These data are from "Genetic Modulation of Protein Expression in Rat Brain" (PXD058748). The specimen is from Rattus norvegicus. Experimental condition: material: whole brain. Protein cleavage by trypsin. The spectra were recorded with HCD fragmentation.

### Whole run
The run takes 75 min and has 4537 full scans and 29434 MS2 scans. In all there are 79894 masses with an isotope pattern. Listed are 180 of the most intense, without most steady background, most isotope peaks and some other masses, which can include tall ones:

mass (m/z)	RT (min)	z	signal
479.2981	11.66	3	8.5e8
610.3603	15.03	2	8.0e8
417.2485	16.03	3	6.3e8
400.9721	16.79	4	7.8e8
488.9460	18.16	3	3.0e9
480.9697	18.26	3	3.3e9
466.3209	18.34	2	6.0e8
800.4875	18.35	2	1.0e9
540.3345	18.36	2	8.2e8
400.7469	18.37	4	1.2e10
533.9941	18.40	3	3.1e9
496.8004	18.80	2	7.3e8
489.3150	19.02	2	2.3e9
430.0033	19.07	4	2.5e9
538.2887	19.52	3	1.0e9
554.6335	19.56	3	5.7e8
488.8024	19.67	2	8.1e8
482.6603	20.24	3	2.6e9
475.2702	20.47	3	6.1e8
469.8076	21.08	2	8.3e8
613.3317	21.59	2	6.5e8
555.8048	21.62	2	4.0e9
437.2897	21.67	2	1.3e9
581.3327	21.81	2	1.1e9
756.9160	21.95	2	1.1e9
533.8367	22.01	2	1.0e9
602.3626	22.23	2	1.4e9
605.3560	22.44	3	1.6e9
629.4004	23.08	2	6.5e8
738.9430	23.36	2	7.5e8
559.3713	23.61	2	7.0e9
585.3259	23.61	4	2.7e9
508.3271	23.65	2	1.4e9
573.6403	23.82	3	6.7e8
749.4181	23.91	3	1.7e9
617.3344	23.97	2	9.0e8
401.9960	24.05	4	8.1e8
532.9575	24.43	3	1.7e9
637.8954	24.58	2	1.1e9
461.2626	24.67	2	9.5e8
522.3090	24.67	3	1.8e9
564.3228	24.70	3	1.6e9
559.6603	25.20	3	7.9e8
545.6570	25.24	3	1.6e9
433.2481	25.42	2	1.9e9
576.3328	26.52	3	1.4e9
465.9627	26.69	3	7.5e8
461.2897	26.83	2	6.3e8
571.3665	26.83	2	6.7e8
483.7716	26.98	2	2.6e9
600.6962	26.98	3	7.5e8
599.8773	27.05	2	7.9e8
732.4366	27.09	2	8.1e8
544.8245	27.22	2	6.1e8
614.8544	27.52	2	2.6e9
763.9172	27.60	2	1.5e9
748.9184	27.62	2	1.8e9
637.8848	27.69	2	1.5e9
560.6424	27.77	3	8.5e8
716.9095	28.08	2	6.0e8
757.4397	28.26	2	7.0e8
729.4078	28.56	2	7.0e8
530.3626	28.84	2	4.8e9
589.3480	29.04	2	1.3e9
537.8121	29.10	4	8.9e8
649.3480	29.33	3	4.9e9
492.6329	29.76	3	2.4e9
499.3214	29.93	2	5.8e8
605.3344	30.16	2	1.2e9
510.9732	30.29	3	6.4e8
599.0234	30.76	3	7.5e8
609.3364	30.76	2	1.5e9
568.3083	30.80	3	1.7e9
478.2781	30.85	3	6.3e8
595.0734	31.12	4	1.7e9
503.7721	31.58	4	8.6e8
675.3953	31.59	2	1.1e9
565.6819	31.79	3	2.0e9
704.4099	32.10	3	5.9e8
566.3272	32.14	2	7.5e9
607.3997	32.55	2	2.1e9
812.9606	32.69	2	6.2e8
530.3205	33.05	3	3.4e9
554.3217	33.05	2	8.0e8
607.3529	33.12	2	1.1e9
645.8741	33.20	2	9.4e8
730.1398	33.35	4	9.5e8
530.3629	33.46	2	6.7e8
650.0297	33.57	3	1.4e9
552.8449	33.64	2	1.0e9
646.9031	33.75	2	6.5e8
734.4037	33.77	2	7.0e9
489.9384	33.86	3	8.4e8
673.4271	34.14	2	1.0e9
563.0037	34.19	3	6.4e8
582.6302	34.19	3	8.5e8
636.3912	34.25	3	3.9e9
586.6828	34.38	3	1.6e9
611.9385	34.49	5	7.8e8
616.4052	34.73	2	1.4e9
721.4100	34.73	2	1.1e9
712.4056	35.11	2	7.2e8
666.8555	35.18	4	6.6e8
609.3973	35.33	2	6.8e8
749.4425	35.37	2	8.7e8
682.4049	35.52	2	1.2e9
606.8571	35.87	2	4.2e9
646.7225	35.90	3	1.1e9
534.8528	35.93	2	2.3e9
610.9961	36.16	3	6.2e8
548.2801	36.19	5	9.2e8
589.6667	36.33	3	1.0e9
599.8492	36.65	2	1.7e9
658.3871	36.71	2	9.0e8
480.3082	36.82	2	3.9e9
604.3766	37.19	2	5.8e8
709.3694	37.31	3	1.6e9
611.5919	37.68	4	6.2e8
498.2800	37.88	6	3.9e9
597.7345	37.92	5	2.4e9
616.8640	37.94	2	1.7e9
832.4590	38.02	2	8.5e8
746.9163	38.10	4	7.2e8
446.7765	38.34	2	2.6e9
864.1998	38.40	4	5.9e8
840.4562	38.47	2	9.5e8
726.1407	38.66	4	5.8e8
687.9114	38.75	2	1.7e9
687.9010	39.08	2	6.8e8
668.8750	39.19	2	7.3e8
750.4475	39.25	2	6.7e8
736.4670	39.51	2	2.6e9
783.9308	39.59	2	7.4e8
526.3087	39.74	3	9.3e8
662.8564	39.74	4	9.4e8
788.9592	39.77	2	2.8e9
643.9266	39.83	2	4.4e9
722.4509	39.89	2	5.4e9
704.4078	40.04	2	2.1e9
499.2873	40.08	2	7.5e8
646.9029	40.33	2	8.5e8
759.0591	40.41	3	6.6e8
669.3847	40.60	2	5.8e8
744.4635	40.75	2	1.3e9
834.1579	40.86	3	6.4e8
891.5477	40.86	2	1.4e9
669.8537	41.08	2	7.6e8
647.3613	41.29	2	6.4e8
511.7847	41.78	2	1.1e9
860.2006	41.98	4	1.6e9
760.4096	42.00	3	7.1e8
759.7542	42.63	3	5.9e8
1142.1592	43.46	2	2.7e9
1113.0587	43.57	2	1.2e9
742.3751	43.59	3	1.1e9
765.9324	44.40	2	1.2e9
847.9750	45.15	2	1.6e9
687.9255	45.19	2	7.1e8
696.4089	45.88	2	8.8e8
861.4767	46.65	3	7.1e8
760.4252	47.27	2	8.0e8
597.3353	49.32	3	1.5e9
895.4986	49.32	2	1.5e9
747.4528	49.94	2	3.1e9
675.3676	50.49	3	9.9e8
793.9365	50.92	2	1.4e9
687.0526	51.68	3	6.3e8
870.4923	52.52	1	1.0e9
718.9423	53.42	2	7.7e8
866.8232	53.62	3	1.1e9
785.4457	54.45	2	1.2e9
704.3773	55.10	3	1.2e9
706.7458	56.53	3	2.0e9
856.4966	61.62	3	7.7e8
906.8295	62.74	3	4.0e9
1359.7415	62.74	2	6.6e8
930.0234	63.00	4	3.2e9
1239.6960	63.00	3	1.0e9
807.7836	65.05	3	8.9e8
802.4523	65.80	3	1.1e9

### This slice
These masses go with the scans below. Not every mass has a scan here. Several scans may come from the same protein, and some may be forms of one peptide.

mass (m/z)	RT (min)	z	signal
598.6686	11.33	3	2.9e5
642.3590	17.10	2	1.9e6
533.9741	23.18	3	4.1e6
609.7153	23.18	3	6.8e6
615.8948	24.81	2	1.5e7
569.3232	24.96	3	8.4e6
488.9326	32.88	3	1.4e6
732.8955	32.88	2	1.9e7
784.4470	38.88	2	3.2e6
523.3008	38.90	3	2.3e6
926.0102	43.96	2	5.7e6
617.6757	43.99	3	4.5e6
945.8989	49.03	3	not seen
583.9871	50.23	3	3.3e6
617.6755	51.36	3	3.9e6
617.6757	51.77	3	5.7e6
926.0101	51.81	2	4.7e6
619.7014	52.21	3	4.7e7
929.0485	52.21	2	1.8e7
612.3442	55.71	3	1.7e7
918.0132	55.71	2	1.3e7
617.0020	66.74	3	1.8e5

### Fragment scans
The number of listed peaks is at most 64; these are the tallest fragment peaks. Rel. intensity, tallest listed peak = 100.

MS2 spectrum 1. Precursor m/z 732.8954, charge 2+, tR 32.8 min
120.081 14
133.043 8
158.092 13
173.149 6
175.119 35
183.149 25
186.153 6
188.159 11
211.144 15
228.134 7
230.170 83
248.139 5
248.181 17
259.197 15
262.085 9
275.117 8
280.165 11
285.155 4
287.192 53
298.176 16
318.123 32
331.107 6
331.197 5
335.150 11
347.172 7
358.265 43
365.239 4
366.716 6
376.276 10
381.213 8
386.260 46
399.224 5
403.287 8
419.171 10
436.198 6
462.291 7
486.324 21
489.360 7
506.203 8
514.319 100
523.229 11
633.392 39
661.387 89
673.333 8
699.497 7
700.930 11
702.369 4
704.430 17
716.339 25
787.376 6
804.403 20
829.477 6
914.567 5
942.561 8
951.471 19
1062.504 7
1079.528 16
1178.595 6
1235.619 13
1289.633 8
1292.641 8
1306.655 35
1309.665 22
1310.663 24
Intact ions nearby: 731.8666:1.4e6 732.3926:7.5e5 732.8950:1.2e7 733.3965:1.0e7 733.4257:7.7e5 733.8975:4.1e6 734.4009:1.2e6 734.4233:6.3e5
Putative peptide: [TMT6plex]-GVQFAPLSTC[Carbamidomethyl]R 0.99
Labelled peaks:
mz,ion
120.081,F immonium
133.043,C(cam) immonium
158.092,y1-NH3
175.119,y1
183.149,internal PL-CO
211.144,internal PL
228.134,internal VQ
230.170,tag ion
259.197,a1
262.085,internal TC[Carbamidomethyl]
280.165,internal PLS-H2O
287.192,b1
298.176,internal PLS
318.123,y2-NH3
335.150,y2
347.172,internal QFA
358.265,a2
386.260,b2
399.224,internal PLST
419.171,y3-NH3
436.198,y3
486.324,a3
506.203,y4-NH3
514.319,b3
523.229,y4
633.392,a4
661.387,b4
716.339,y6-NH3
787.376,y7-NH3
804.403,y7
829.477,b6
914.567,a7
942.561,b7
951.471,y8
1062.504,y9-NH3
1079.528,y9
1178.595,y10

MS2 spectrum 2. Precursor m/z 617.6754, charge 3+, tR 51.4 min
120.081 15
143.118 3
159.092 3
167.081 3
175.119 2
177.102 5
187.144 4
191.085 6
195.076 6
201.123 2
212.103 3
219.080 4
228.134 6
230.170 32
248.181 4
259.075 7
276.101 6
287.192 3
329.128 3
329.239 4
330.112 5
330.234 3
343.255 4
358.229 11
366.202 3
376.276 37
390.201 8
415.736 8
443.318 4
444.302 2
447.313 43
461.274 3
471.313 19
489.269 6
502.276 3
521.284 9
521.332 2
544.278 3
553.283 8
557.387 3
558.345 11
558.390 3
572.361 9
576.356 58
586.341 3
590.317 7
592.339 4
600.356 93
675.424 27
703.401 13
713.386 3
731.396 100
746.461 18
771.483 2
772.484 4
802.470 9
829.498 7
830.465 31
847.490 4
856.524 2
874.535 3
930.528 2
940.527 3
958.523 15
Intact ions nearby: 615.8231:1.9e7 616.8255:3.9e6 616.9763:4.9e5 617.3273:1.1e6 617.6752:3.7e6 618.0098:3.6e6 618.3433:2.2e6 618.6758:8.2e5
Putative peptide: [TMT6plex]-GALEMVQM[Oxidation]AVEAK[TMT6plex] 0.99
Labelled peaks:
mz,ion
191.085,internal M[Oxidation]A-CO
219.080,internal M[Oxidation]A
228.134,internal VQ
230.170,tag ion
276.101,internal QM[Oxidation]
287.192,b1
330.234,a2
358.229,b2
376.276,y1
443.318,a3
447.313,y2
471.313,b3
502.276,y7-H2O++
558.345,y3-H2O
572.361,a4
576.356,y3
600.356,b4
675.424,y4
703.401,a5
713.386,b5-H2O
731.396,b5
746.461,y5
802.470,a6
829.498,y6-CH4SO
830.465,b6
930.528,a7
958.523,b7

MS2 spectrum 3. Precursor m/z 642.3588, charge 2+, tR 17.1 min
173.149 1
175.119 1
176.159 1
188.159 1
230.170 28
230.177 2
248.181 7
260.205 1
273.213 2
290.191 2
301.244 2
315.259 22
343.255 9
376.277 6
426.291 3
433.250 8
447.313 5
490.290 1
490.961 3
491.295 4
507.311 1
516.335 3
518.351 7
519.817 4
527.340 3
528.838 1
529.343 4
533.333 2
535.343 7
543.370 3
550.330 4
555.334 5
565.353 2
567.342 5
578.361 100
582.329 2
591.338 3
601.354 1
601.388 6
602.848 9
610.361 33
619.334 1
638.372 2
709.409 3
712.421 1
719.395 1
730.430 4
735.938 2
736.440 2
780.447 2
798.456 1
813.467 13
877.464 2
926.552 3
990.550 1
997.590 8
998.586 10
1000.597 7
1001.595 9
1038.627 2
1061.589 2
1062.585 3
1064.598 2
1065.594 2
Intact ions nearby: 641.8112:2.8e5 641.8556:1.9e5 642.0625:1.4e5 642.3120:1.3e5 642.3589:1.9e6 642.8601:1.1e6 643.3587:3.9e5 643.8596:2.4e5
Putative peptide: [TMT6plex]-IM[Oxidation]EM[Oxidation]AAK[TMT6plex] 0.90
Labelled peaks:
mz,ion
230.170,tag ion
315.259,a1
343.255,b1
376.277,y1
426.291,b2-CH4SO
447.313,y2
490.290,b2
518.351,y3
555.334,b3-CH4SO
591.338,a3
601.388,y4-CH4SO
610.361,prec-CH4SO++
619.334,b3
730.430,y5-CH4SO
877.464,y6-CH4SO

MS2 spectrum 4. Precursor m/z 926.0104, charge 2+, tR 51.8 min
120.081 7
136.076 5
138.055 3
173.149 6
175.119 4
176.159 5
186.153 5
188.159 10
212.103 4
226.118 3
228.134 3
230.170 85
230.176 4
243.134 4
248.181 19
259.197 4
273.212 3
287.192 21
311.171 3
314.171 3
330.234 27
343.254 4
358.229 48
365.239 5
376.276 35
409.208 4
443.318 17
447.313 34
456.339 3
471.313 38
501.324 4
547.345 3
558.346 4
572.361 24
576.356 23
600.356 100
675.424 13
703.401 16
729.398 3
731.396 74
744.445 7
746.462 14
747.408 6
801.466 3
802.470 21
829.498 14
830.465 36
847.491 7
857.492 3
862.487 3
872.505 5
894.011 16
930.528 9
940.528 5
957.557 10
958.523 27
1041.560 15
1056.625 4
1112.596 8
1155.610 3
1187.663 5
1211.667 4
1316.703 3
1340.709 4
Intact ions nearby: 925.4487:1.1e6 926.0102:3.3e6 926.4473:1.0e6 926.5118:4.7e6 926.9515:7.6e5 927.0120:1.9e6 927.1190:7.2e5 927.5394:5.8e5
The same neutral mass as scan 2, at another charge and at about the same time. Shared peaks include scan 2's b5, b6, b7, y1, y2, y3, y4 and y5.
Putative peptide: [TMT6plex]-GALEMVQM[Oxidation]AVEAK[TMT6plex] 0.99
Labelled peaks:
mz,ion
228.134,internal VQ
230.170,tag ion
243.134,internal LE
259.197,a1
287.192,b1
314.171,internal ALE
330.234,a2
358.229,b2
376.276,y1
443.318,a3
447.313,y2
471.313,b3
558.346,y3-H2O
572.361,a4
576.356,y3
600.356,b4
675.424,y4
703.401,a5
731.396,b5
746.462,y5
802.470,a6
829.498,y6-CH4SO
830.465,b6
894.011,prec-CH4SO++
930.528,a7
957.557,y7-CH4SO
958.523,b7
1041.560,b8-CH4SO
1056.625,y8-CH4SO
1112.596,b9-CH4SO
1187.663,y9-CH4SO
1211.667,b10-CH4SO
1316.703,y10-CH4SO
1340.709,b11-CH4SO

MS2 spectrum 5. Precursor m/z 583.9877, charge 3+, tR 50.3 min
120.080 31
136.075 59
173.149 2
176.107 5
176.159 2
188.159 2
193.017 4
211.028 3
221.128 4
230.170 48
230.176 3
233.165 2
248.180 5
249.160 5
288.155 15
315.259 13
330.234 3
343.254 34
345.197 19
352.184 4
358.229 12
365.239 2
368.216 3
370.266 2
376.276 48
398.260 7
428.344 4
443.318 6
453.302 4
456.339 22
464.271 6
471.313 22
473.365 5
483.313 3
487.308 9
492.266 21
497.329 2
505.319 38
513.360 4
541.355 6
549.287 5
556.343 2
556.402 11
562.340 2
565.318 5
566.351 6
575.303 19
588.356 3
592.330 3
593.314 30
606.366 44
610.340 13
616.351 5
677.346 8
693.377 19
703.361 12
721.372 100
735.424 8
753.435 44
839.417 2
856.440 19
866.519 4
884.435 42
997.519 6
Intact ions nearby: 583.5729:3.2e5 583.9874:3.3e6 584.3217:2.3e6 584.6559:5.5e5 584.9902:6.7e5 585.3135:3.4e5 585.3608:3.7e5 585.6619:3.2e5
Putative peptide: [TMT6plex]-DFTQYIFTEK[TMT6plex] 0.99
Labelled peaks:
mz,ion
120.080,F immonium
136.075,Y immonium
230.170,tag ion
345.197,b1
368.216,y4-H2O++
376.276,y1
464.271,a2
487.308,y2-H2O
492.266,b2
505.319,y2
565.318,a3
575.303,b3-H2O
588.356,y3-H2O
593.314,b3
606.366,y3
693.377,a4
703.361,b4-H2O
721.372,b4
735.424,y4-H2O
753.435,y4
856.440,a5
866.519,y5
884.435,b5
997.519,b6

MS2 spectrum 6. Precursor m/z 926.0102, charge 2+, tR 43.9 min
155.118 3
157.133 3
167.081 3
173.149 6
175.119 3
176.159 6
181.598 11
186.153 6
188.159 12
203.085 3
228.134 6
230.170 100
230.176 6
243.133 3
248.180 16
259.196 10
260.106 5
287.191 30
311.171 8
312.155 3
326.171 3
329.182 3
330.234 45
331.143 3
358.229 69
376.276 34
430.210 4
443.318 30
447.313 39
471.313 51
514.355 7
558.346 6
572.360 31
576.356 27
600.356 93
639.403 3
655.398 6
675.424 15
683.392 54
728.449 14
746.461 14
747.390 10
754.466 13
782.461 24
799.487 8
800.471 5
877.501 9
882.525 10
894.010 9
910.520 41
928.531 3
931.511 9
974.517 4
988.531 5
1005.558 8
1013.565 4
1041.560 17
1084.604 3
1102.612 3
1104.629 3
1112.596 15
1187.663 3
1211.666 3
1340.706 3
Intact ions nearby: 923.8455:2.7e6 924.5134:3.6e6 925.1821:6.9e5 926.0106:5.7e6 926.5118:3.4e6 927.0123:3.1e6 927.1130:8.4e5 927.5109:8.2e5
Same precursor as scan 4, but 8 min earlier. A modification may sit on another residue here, which would move the fragments between the two sites. Recurring here: scan 4's b2, b3, b4, y1, y2, y3, y4 and y5.
Putative peptide: [TMT6plex]-GALEM[Oxidation]VQMAVEAK[TMT6plex] 0.99
Labelled peaks:
mz,ion
203.085,internal MA
228.134,internal VQ
230.170,tag ion
243.133,internal LE
259.196,a1
260.106,internal QM
287.191,b1
330.234,a2
331.143,internal QMA
358.229,b2
376.276,y1
430.210,internal VQMA
443.318,a3
447.313,y2
471.313,b3
558.346,y3-H2O
572.360,a4
576.356,y3
600.356,b4
675.424,y4
683.392,b5-CH4SO
728.449,y5-H2O
746.461,y5
747.390,b5
782.461,b6-CH4SO
877.501,y6
894.010,prec-CH4SO++
910.520,b7-CH4SO
974.517,b7
988.531,y7-NH3
1005.558,y7
1041.560,b8-CH4SO
1104.629,y8
1112.596,b9-CH4SO
1187.663,y9-CH4SO
1211.666,b10-CH4SO
1340.706,b11-CH4SO

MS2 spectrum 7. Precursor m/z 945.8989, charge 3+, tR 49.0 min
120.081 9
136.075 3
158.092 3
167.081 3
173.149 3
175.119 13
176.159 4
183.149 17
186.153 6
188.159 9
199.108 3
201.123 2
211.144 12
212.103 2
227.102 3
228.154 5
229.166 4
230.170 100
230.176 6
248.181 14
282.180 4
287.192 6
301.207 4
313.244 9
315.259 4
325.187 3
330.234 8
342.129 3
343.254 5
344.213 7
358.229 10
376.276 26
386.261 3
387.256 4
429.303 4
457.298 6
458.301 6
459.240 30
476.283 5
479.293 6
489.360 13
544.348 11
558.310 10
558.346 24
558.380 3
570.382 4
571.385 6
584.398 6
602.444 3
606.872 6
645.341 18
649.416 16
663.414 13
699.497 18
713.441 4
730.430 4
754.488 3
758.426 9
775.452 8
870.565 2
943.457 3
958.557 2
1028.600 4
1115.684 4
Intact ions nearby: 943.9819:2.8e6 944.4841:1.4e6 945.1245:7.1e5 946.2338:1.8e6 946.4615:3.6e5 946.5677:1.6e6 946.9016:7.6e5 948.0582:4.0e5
Putative peptide: [TMT6plex]-NDVSLK[TMT6plex]PLPLATEEGNPLLK[TMT6plex] 0.99
Labelled peaks:
mz,ion
230.170,tag ion
282.180,internal PLA
325.187,internal NPL
344.213,b1
376.276,y1
459.240,b2
489.360,y2
558.310,b3
558.346,b6++
558.380,internal SLK[TMT6plex]
602.444,y3
606.872,b7++
645.341,b4
663.414,b8++
699.497,y4
730.430,a5
758.426,b5
870.565,y6
1115.684,b6

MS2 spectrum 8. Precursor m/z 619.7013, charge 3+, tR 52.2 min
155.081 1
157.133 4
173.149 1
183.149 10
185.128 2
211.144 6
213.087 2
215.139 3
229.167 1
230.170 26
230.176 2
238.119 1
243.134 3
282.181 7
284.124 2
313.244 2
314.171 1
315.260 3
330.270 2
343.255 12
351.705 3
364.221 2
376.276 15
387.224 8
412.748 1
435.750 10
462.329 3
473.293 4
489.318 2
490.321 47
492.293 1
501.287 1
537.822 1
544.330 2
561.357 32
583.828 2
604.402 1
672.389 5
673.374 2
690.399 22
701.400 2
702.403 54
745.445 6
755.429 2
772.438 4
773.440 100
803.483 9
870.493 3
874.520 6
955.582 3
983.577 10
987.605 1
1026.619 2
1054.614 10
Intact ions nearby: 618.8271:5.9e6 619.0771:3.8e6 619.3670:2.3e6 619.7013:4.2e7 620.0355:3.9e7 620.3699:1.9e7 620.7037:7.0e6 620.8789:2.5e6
Putative peptide: [TMT6plex]-LFPDAPLALEANK[TMT6plex] 0.99
Labelled peaks:
mz,ion
157.133,internal LA-CO
183.149,internal PL-CO
185.128,internal LA
211.144,internal PL
213.087,internal PD
215.139,internal LE-CO
230.170,tag ion
243.134,internal LE
282.181,internal APL
284.124,internal PDA
314.171,internal ALE
315.260,a1
343.255,b1
376.276,y1
462.329,a2
473.293,y2-NH3
490.321,b2
544.330,y3-NH3
561.357,y3
672.389,y4-H2O
673.374,y4-NH3
690.399,y4
702.403,b4
745.445,a5
755.429,b5-H2O
773.440,b5
803.483,y5
870.493,b6
874.520,y6
955.582,a7
983.577,b7
987.605,y7
1026.619,a8
1054.614,b8

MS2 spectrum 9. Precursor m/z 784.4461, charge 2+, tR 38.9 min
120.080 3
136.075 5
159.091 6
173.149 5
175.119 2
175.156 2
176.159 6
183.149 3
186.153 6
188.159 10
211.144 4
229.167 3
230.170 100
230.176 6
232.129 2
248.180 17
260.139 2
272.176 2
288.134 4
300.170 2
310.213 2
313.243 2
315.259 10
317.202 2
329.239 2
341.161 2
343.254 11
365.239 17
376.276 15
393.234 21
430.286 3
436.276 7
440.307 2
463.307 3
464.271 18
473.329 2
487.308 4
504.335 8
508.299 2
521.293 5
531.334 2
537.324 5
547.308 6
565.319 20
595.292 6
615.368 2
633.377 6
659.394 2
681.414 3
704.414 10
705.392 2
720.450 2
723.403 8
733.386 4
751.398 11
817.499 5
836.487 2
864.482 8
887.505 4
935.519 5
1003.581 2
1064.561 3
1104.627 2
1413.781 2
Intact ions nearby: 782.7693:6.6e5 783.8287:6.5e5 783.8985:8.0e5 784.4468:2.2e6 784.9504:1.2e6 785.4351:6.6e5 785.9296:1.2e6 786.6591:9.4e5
Putative peptide: [TMT6plex]-YATWLAEQK[TMT6plex] 0.99
Labelled peaks:
mz,ion
136.075,Y immonium
159.091,W immonium
230.170,tag ion
260.139,internal TW-CO
272.176,internal WL-CO
288.134,internal TW
300.170,internal WL
365.239,a1
376.276,y1
393.234,b1
436.276,a2
464.271,b2
487.308,y2-NH3
504.335,y2
537.324,a3
547.308,b3-H2O
565.319,b3
615.368,y3-H2O
633.377,y3
704.414,y4
723.403,a4
733.386,b4-H2O
751.398,b4
817.499,y5
836.487,a5
864.482,b5
935.519,b6
1003.581,y6
1064.561,b7
1104.627,y7
Another precursor seems to contribute: [TMT6plex]-ISTQLDFASK[TMT6plex] [z=2] - b2 430.286, y2 463.307, b3 531.334, b4 659.394, y4 681.414, b6 887.505

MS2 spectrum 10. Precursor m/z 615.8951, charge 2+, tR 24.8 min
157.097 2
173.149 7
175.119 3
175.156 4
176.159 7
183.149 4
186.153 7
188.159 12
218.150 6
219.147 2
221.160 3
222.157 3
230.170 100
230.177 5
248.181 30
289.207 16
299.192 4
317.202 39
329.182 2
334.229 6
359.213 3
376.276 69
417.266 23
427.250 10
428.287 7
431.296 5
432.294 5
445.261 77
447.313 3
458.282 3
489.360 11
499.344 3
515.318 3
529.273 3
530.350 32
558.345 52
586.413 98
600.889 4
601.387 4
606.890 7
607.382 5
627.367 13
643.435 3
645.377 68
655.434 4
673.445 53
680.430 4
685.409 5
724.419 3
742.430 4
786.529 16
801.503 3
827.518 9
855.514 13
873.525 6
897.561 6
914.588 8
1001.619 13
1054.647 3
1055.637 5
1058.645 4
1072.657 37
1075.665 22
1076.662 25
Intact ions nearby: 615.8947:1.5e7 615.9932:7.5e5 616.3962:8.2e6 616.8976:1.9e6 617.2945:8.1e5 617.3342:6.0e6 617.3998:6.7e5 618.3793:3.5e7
Putative peptide: [TMT6plex]-SQLSPIK[TMT6plex] 0.95
Labelled peaks:
mz,ion
230.170,tag ion
289.207,a1
317.202,b1
329.182,internal QLS
376.276,y1
417.266,a2
427.250,b2-H2O
445.261,b2
489.360,y2
530.350,a3
558.345,b3
586.413,y3
606.890,prec-H2O++
607.382,prec-NH3++
627.367,b4-H2O
645.377,b4
655.434,y4-H2O
673.445,y4
724.419,b5-H2O
742.430,b5
786.529,y5
827.518,a6
855.514,b6
897.561,y6-NH3
914.588,y6

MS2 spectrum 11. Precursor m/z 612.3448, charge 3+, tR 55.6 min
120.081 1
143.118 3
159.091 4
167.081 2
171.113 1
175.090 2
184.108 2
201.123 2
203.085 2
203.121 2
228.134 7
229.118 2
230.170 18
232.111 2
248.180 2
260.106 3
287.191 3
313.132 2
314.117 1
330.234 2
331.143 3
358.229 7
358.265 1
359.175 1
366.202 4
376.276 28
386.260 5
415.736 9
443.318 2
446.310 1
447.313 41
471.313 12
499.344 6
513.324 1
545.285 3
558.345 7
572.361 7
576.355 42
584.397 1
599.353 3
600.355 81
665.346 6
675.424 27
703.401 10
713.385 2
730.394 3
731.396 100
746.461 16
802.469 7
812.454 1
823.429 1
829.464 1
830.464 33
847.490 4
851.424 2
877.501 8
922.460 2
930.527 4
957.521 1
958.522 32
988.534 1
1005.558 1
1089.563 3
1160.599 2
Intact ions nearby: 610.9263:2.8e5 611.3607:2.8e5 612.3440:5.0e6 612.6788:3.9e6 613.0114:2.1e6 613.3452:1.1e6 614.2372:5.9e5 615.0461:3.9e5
Compared with scan 2, this peptide measures about 15.99 Da lighter. Shared peaks include that scan's b5, b6, b7, y1, y2, y3, y4 and y5.
Putative peptide: [TMT6plex]-GALEMVQMAVEAK[TMT6plex] 0.99
Labelled peaks:
mz,ion
143.118,internal AV-CO
171.113,internal AV
175.090,internal MA-CO
201.123,internal VE-CO
203.085,internal MA
228.134,internal VQ
229.118,internal VE
230.170,tag ion
232.111,internal QM-CO
260.106,internal QM
287.191,b1
330.234,a2
331.143,internal QMA
358.229,b2
358.265,y1-H2O
359.175,internal MVQ
376.276,y1
443.318,a3
447.313,y2
471.313,b3
558.345,y3-H2O
572.361,a4
576.355,y3
600.355,b4
675.424,y4
703.401,a5
713.385,b5-H2O
730.394,y11-H2O++
731.396,b5
746.461,y5
802.469,a6
812.454,b6-H2O
830.464,b6
877.501,y6
930.527,a7
958.522,b7
988.534,y7-NH3
1005.558,y7
1089.563,b8
1160.599,b9

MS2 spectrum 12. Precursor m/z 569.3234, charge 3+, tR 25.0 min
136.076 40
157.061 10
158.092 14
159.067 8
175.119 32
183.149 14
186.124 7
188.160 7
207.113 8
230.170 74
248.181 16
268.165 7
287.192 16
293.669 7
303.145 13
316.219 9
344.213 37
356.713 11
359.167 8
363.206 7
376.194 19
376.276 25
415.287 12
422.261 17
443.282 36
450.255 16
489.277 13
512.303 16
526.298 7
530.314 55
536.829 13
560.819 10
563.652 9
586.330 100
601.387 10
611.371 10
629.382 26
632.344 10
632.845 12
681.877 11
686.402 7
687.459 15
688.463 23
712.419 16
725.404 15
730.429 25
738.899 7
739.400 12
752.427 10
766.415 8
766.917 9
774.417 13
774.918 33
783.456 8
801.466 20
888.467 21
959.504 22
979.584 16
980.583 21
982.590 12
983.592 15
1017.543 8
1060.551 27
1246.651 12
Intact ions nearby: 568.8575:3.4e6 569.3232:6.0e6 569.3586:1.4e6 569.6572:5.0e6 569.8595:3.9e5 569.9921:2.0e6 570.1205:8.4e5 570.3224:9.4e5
Putative peptide: [TMT6plex]-NVSVTAYRPLGGSR 0.99
Labelled peaks:
mz,ion
136.076,Y immonium
158.092,y1-NH3
175.119,y1
230.170,tag ion
268.165,internal PLG
293.669,y6++
316.219,a1
344.213,b1
359.167,y4-NH3
363.206,y7-NH3++
376.194,y4
415.287,a2
443.282,b2
489.277,y5
512.303,b3-H2O
530.314,b3
560.819,b8++
563.652,prec-NH3+++
586.330,y6
601.387,a4
611.371,b4-H2O
629.382,b4
632.344,y12++
632.845,y12++ isotope
681.877,y13++
712.419,b5-H2O
725.404,y7-NH3
730.429,b5
783.456,b6-H2O
801.466,b6
888.467,y8-NH3
959.504,y9-NH3
1060.551,y10-NH3
1246.651,y12-NH3

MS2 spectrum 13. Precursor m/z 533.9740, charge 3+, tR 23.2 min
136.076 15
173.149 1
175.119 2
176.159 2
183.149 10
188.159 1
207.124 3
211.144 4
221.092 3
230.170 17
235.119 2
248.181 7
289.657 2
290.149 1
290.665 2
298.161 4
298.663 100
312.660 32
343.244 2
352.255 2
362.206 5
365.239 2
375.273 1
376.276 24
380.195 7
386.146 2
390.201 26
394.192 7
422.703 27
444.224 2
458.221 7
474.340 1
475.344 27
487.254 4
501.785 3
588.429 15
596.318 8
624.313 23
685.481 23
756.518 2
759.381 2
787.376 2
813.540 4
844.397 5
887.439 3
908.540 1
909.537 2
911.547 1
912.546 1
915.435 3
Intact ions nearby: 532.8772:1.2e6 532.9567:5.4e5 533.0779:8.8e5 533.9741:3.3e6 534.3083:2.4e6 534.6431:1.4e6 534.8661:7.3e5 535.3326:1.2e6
Putative peptide: [TMT6plex]-C[Carbamidomethyl]PHYGAPLVK[TMT6plex] 0.99
Labelled peaks:
mz,ion
136.076,Y immonium
183.149,internal PL-CO
207.124,internal PH-CO
211.144,internal PL
221.092,internal YG
230.170,tag ion
235.119,internal PH
312.660,b3++
343.244,y4++
362.206,a1
376.276,y1
390.201,b1
394.192,b4++
422.703,b5++
458.221,b6++
475.344,y2
487.254,b2
588.429,y3
596.318,a3
624.313,b3
685.481,y4
756.518,y5
759.381,a4
787.376,b4
813.540,y6
844.397,b5
887.439,a6
915.435,b6

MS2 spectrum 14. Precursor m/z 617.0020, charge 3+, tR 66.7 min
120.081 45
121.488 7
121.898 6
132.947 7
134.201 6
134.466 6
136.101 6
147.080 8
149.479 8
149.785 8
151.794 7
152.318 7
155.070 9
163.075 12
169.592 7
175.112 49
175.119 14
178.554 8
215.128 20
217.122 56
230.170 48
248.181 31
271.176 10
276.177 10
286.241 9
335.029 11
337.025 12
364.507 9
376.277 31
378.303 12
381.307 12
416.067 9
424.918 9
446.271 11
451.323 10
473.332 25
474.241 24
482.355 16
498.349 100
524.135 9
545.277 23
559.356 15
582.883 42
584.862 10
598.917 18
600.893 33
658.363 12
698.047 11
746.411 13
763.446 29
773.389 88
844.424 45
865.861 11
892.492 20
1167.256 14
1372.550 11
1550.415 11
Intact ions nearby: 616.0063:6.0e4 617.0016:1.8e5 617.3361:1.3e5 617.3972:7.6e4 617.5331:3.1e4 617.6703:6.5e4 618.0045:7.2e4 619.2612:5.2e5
Putative peptide: [TMT6plex]-EDALDALEGFLASLR 0.99
Labelled peaks:
mz,ion
120.081,F immonium
175.119,y1
215.128,y4-NH3++
230.170,tag ion
271.176,y2-NH3
446.271,y4
474.241,b2
545.277,b3
559.356,y5
658.363,b4
763.446,y7
773.389,b5
844.424,b6
892.492,y8

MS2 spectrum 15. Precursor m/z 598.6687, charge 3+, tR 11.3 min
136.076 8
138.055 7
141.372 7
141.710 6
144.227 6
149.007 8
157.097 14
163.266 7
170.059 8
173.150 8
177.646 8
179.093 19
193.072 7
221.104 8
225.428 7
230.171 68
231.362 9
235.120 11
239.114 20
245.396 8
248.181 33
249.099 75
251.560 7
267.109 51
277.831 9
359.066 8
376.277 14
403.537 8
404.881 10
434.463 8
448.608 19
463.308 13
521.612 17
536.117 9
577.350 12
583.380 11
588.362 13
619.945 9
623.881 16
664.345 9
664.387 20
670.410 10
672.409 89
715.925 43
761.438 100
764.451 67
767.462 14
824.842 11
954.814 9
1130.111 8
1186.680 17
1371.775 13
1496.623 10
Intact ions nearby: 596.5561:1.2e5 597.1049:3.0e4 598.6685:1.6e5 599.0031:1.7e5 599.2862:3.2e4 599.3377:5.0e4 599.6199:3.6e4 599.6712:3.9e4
Putative peptide: [Acetyl]-SHPSPAGK[TMT6plex]PSNSK[TMT6plex] 0.99
Labelled peaks:
mz,ion
230.171,tag ion
235.120,internal HP
239.114,a2
249.099,b2-H2O
267.109,b2
376.277,y1
463.308,y2
577.350,y3
583.380,internal PAGK[TMT6plex]
588.362,y7++
623.881,y8++
664.387,y4
672.409,y9++
715.925,y10++
761.438,y5
764.451,y11++
767.462,internal PSPAGK[TMT6plex]

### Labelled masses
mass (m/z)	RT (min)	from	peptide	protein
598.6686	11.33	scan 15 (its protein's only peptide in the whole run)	[Acetyl]-SHPSPAGK[TMT6plex]PSNSK[TMT6plex]	Ppid (rests on one peptide)
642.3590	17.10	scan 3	[TMT6plex]-IM[Oxidation]EM[Oxidation]AAK[TMT6plex]	Aldh9a1
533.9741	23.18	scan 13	[TMT6plex]-C[Carbamidomethyl]PHYGAPLVK[TMT6plex]	Aifm3
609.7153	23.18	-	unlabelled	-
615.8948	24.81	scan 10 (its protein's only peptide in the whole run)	[TMT6plex]-SQLSPIK[TMT6plex]	Mtif2 (rests on one peptide)
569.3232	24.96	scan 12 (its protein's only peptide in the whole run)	[TMT6plex]-NVSVTAYRPLGGSR	Akr1e2 (rests on one peptide)
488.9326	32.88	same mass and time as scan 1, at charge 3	[TMT6plex]-GVQFAPLSTC[Carbamidomethyl]R	Agps
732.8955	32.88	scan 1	[TMT6plex]-GVQFAPLSTC[Carbamidomethyl]R	Agps
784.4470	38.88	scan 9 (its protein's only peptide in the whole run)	[TMT6plex]-YATWLAEQK[TMT6plex]	Rbck1 (rests on one peptide)
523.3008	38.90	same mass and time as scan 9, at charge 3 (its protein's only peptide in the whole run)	[TMT6plex]-YATWLAEQK[TMT6plex]	Rbck1 (rests on one peptide)
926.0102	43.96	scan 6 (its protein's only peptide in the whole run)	[TMT6plex]-GALEM[Oxidation]VQMAVEAK[TMT6plex]	Trappc3 (rests on one peptide)
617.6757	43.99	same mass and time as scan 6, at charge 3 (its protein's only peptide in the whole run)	[TMT6plex]-GALEM[Oxidation]VQMAVEAK[TMT6plex]	Trappc3 (rests on one peptide)
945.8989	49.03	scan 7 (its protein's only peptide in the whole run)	[TMT6plex]-NDVSLK[TMT6plex]PLPLATEEGNPLLK[TMT6plex]	Slc1a5 (rests on one peptide)
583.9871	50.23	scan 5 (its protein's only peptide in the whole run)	[TMT6plex]-DFTQYIFTEK[TMT6plex]	Naf1 (rests on one peptide)
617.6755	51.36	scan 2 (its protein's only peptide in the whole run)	[TMT6plex]-GALEMVQM[Oxidation]AVEAK[TMT6plex]	Trappc3 (rests on one peptide)
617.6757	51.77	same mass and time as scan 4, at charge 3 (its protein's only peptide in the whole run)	[TMT6plex]-GALEMVQM[Oxidation]AVEAK[TMT6plex]	Trappc3 (rests on one peptide)
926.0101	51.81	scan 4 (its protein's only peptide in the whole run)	[TMT6plex]-GALEMVQM[Oxidation]AVEAK[TMT6plex]	Trappc3 (rests on one peptide)
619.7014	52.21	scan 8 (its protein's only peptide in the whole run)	[TMT6plex]-LFPDAPLALEANK[TMT6plex]	Ilf3 (rests on one peptide)
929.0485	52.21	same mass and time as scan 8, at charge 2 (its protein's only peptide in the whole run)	[TMT6plex]-LFPDAPLALEANK[TMT6plex]	Ilf3 (rests on one peptide)
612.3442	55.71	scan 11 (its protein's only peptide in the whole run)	[TMT6plex]-GALEMVQMAVEAK[TMT6plex]	Trappc3 (rests on one peptide)
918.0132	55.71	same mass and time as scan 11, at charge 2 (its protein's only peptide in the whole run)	[TMT6plex]-GALEMVQMAVEAK[TMT6plex]	Trappc3 (rests on one peptide)
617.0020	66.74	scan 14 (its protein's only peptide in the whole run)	[TMT6plex]-EDALDALEGFLASLR	Syne2 (rests on one peptide)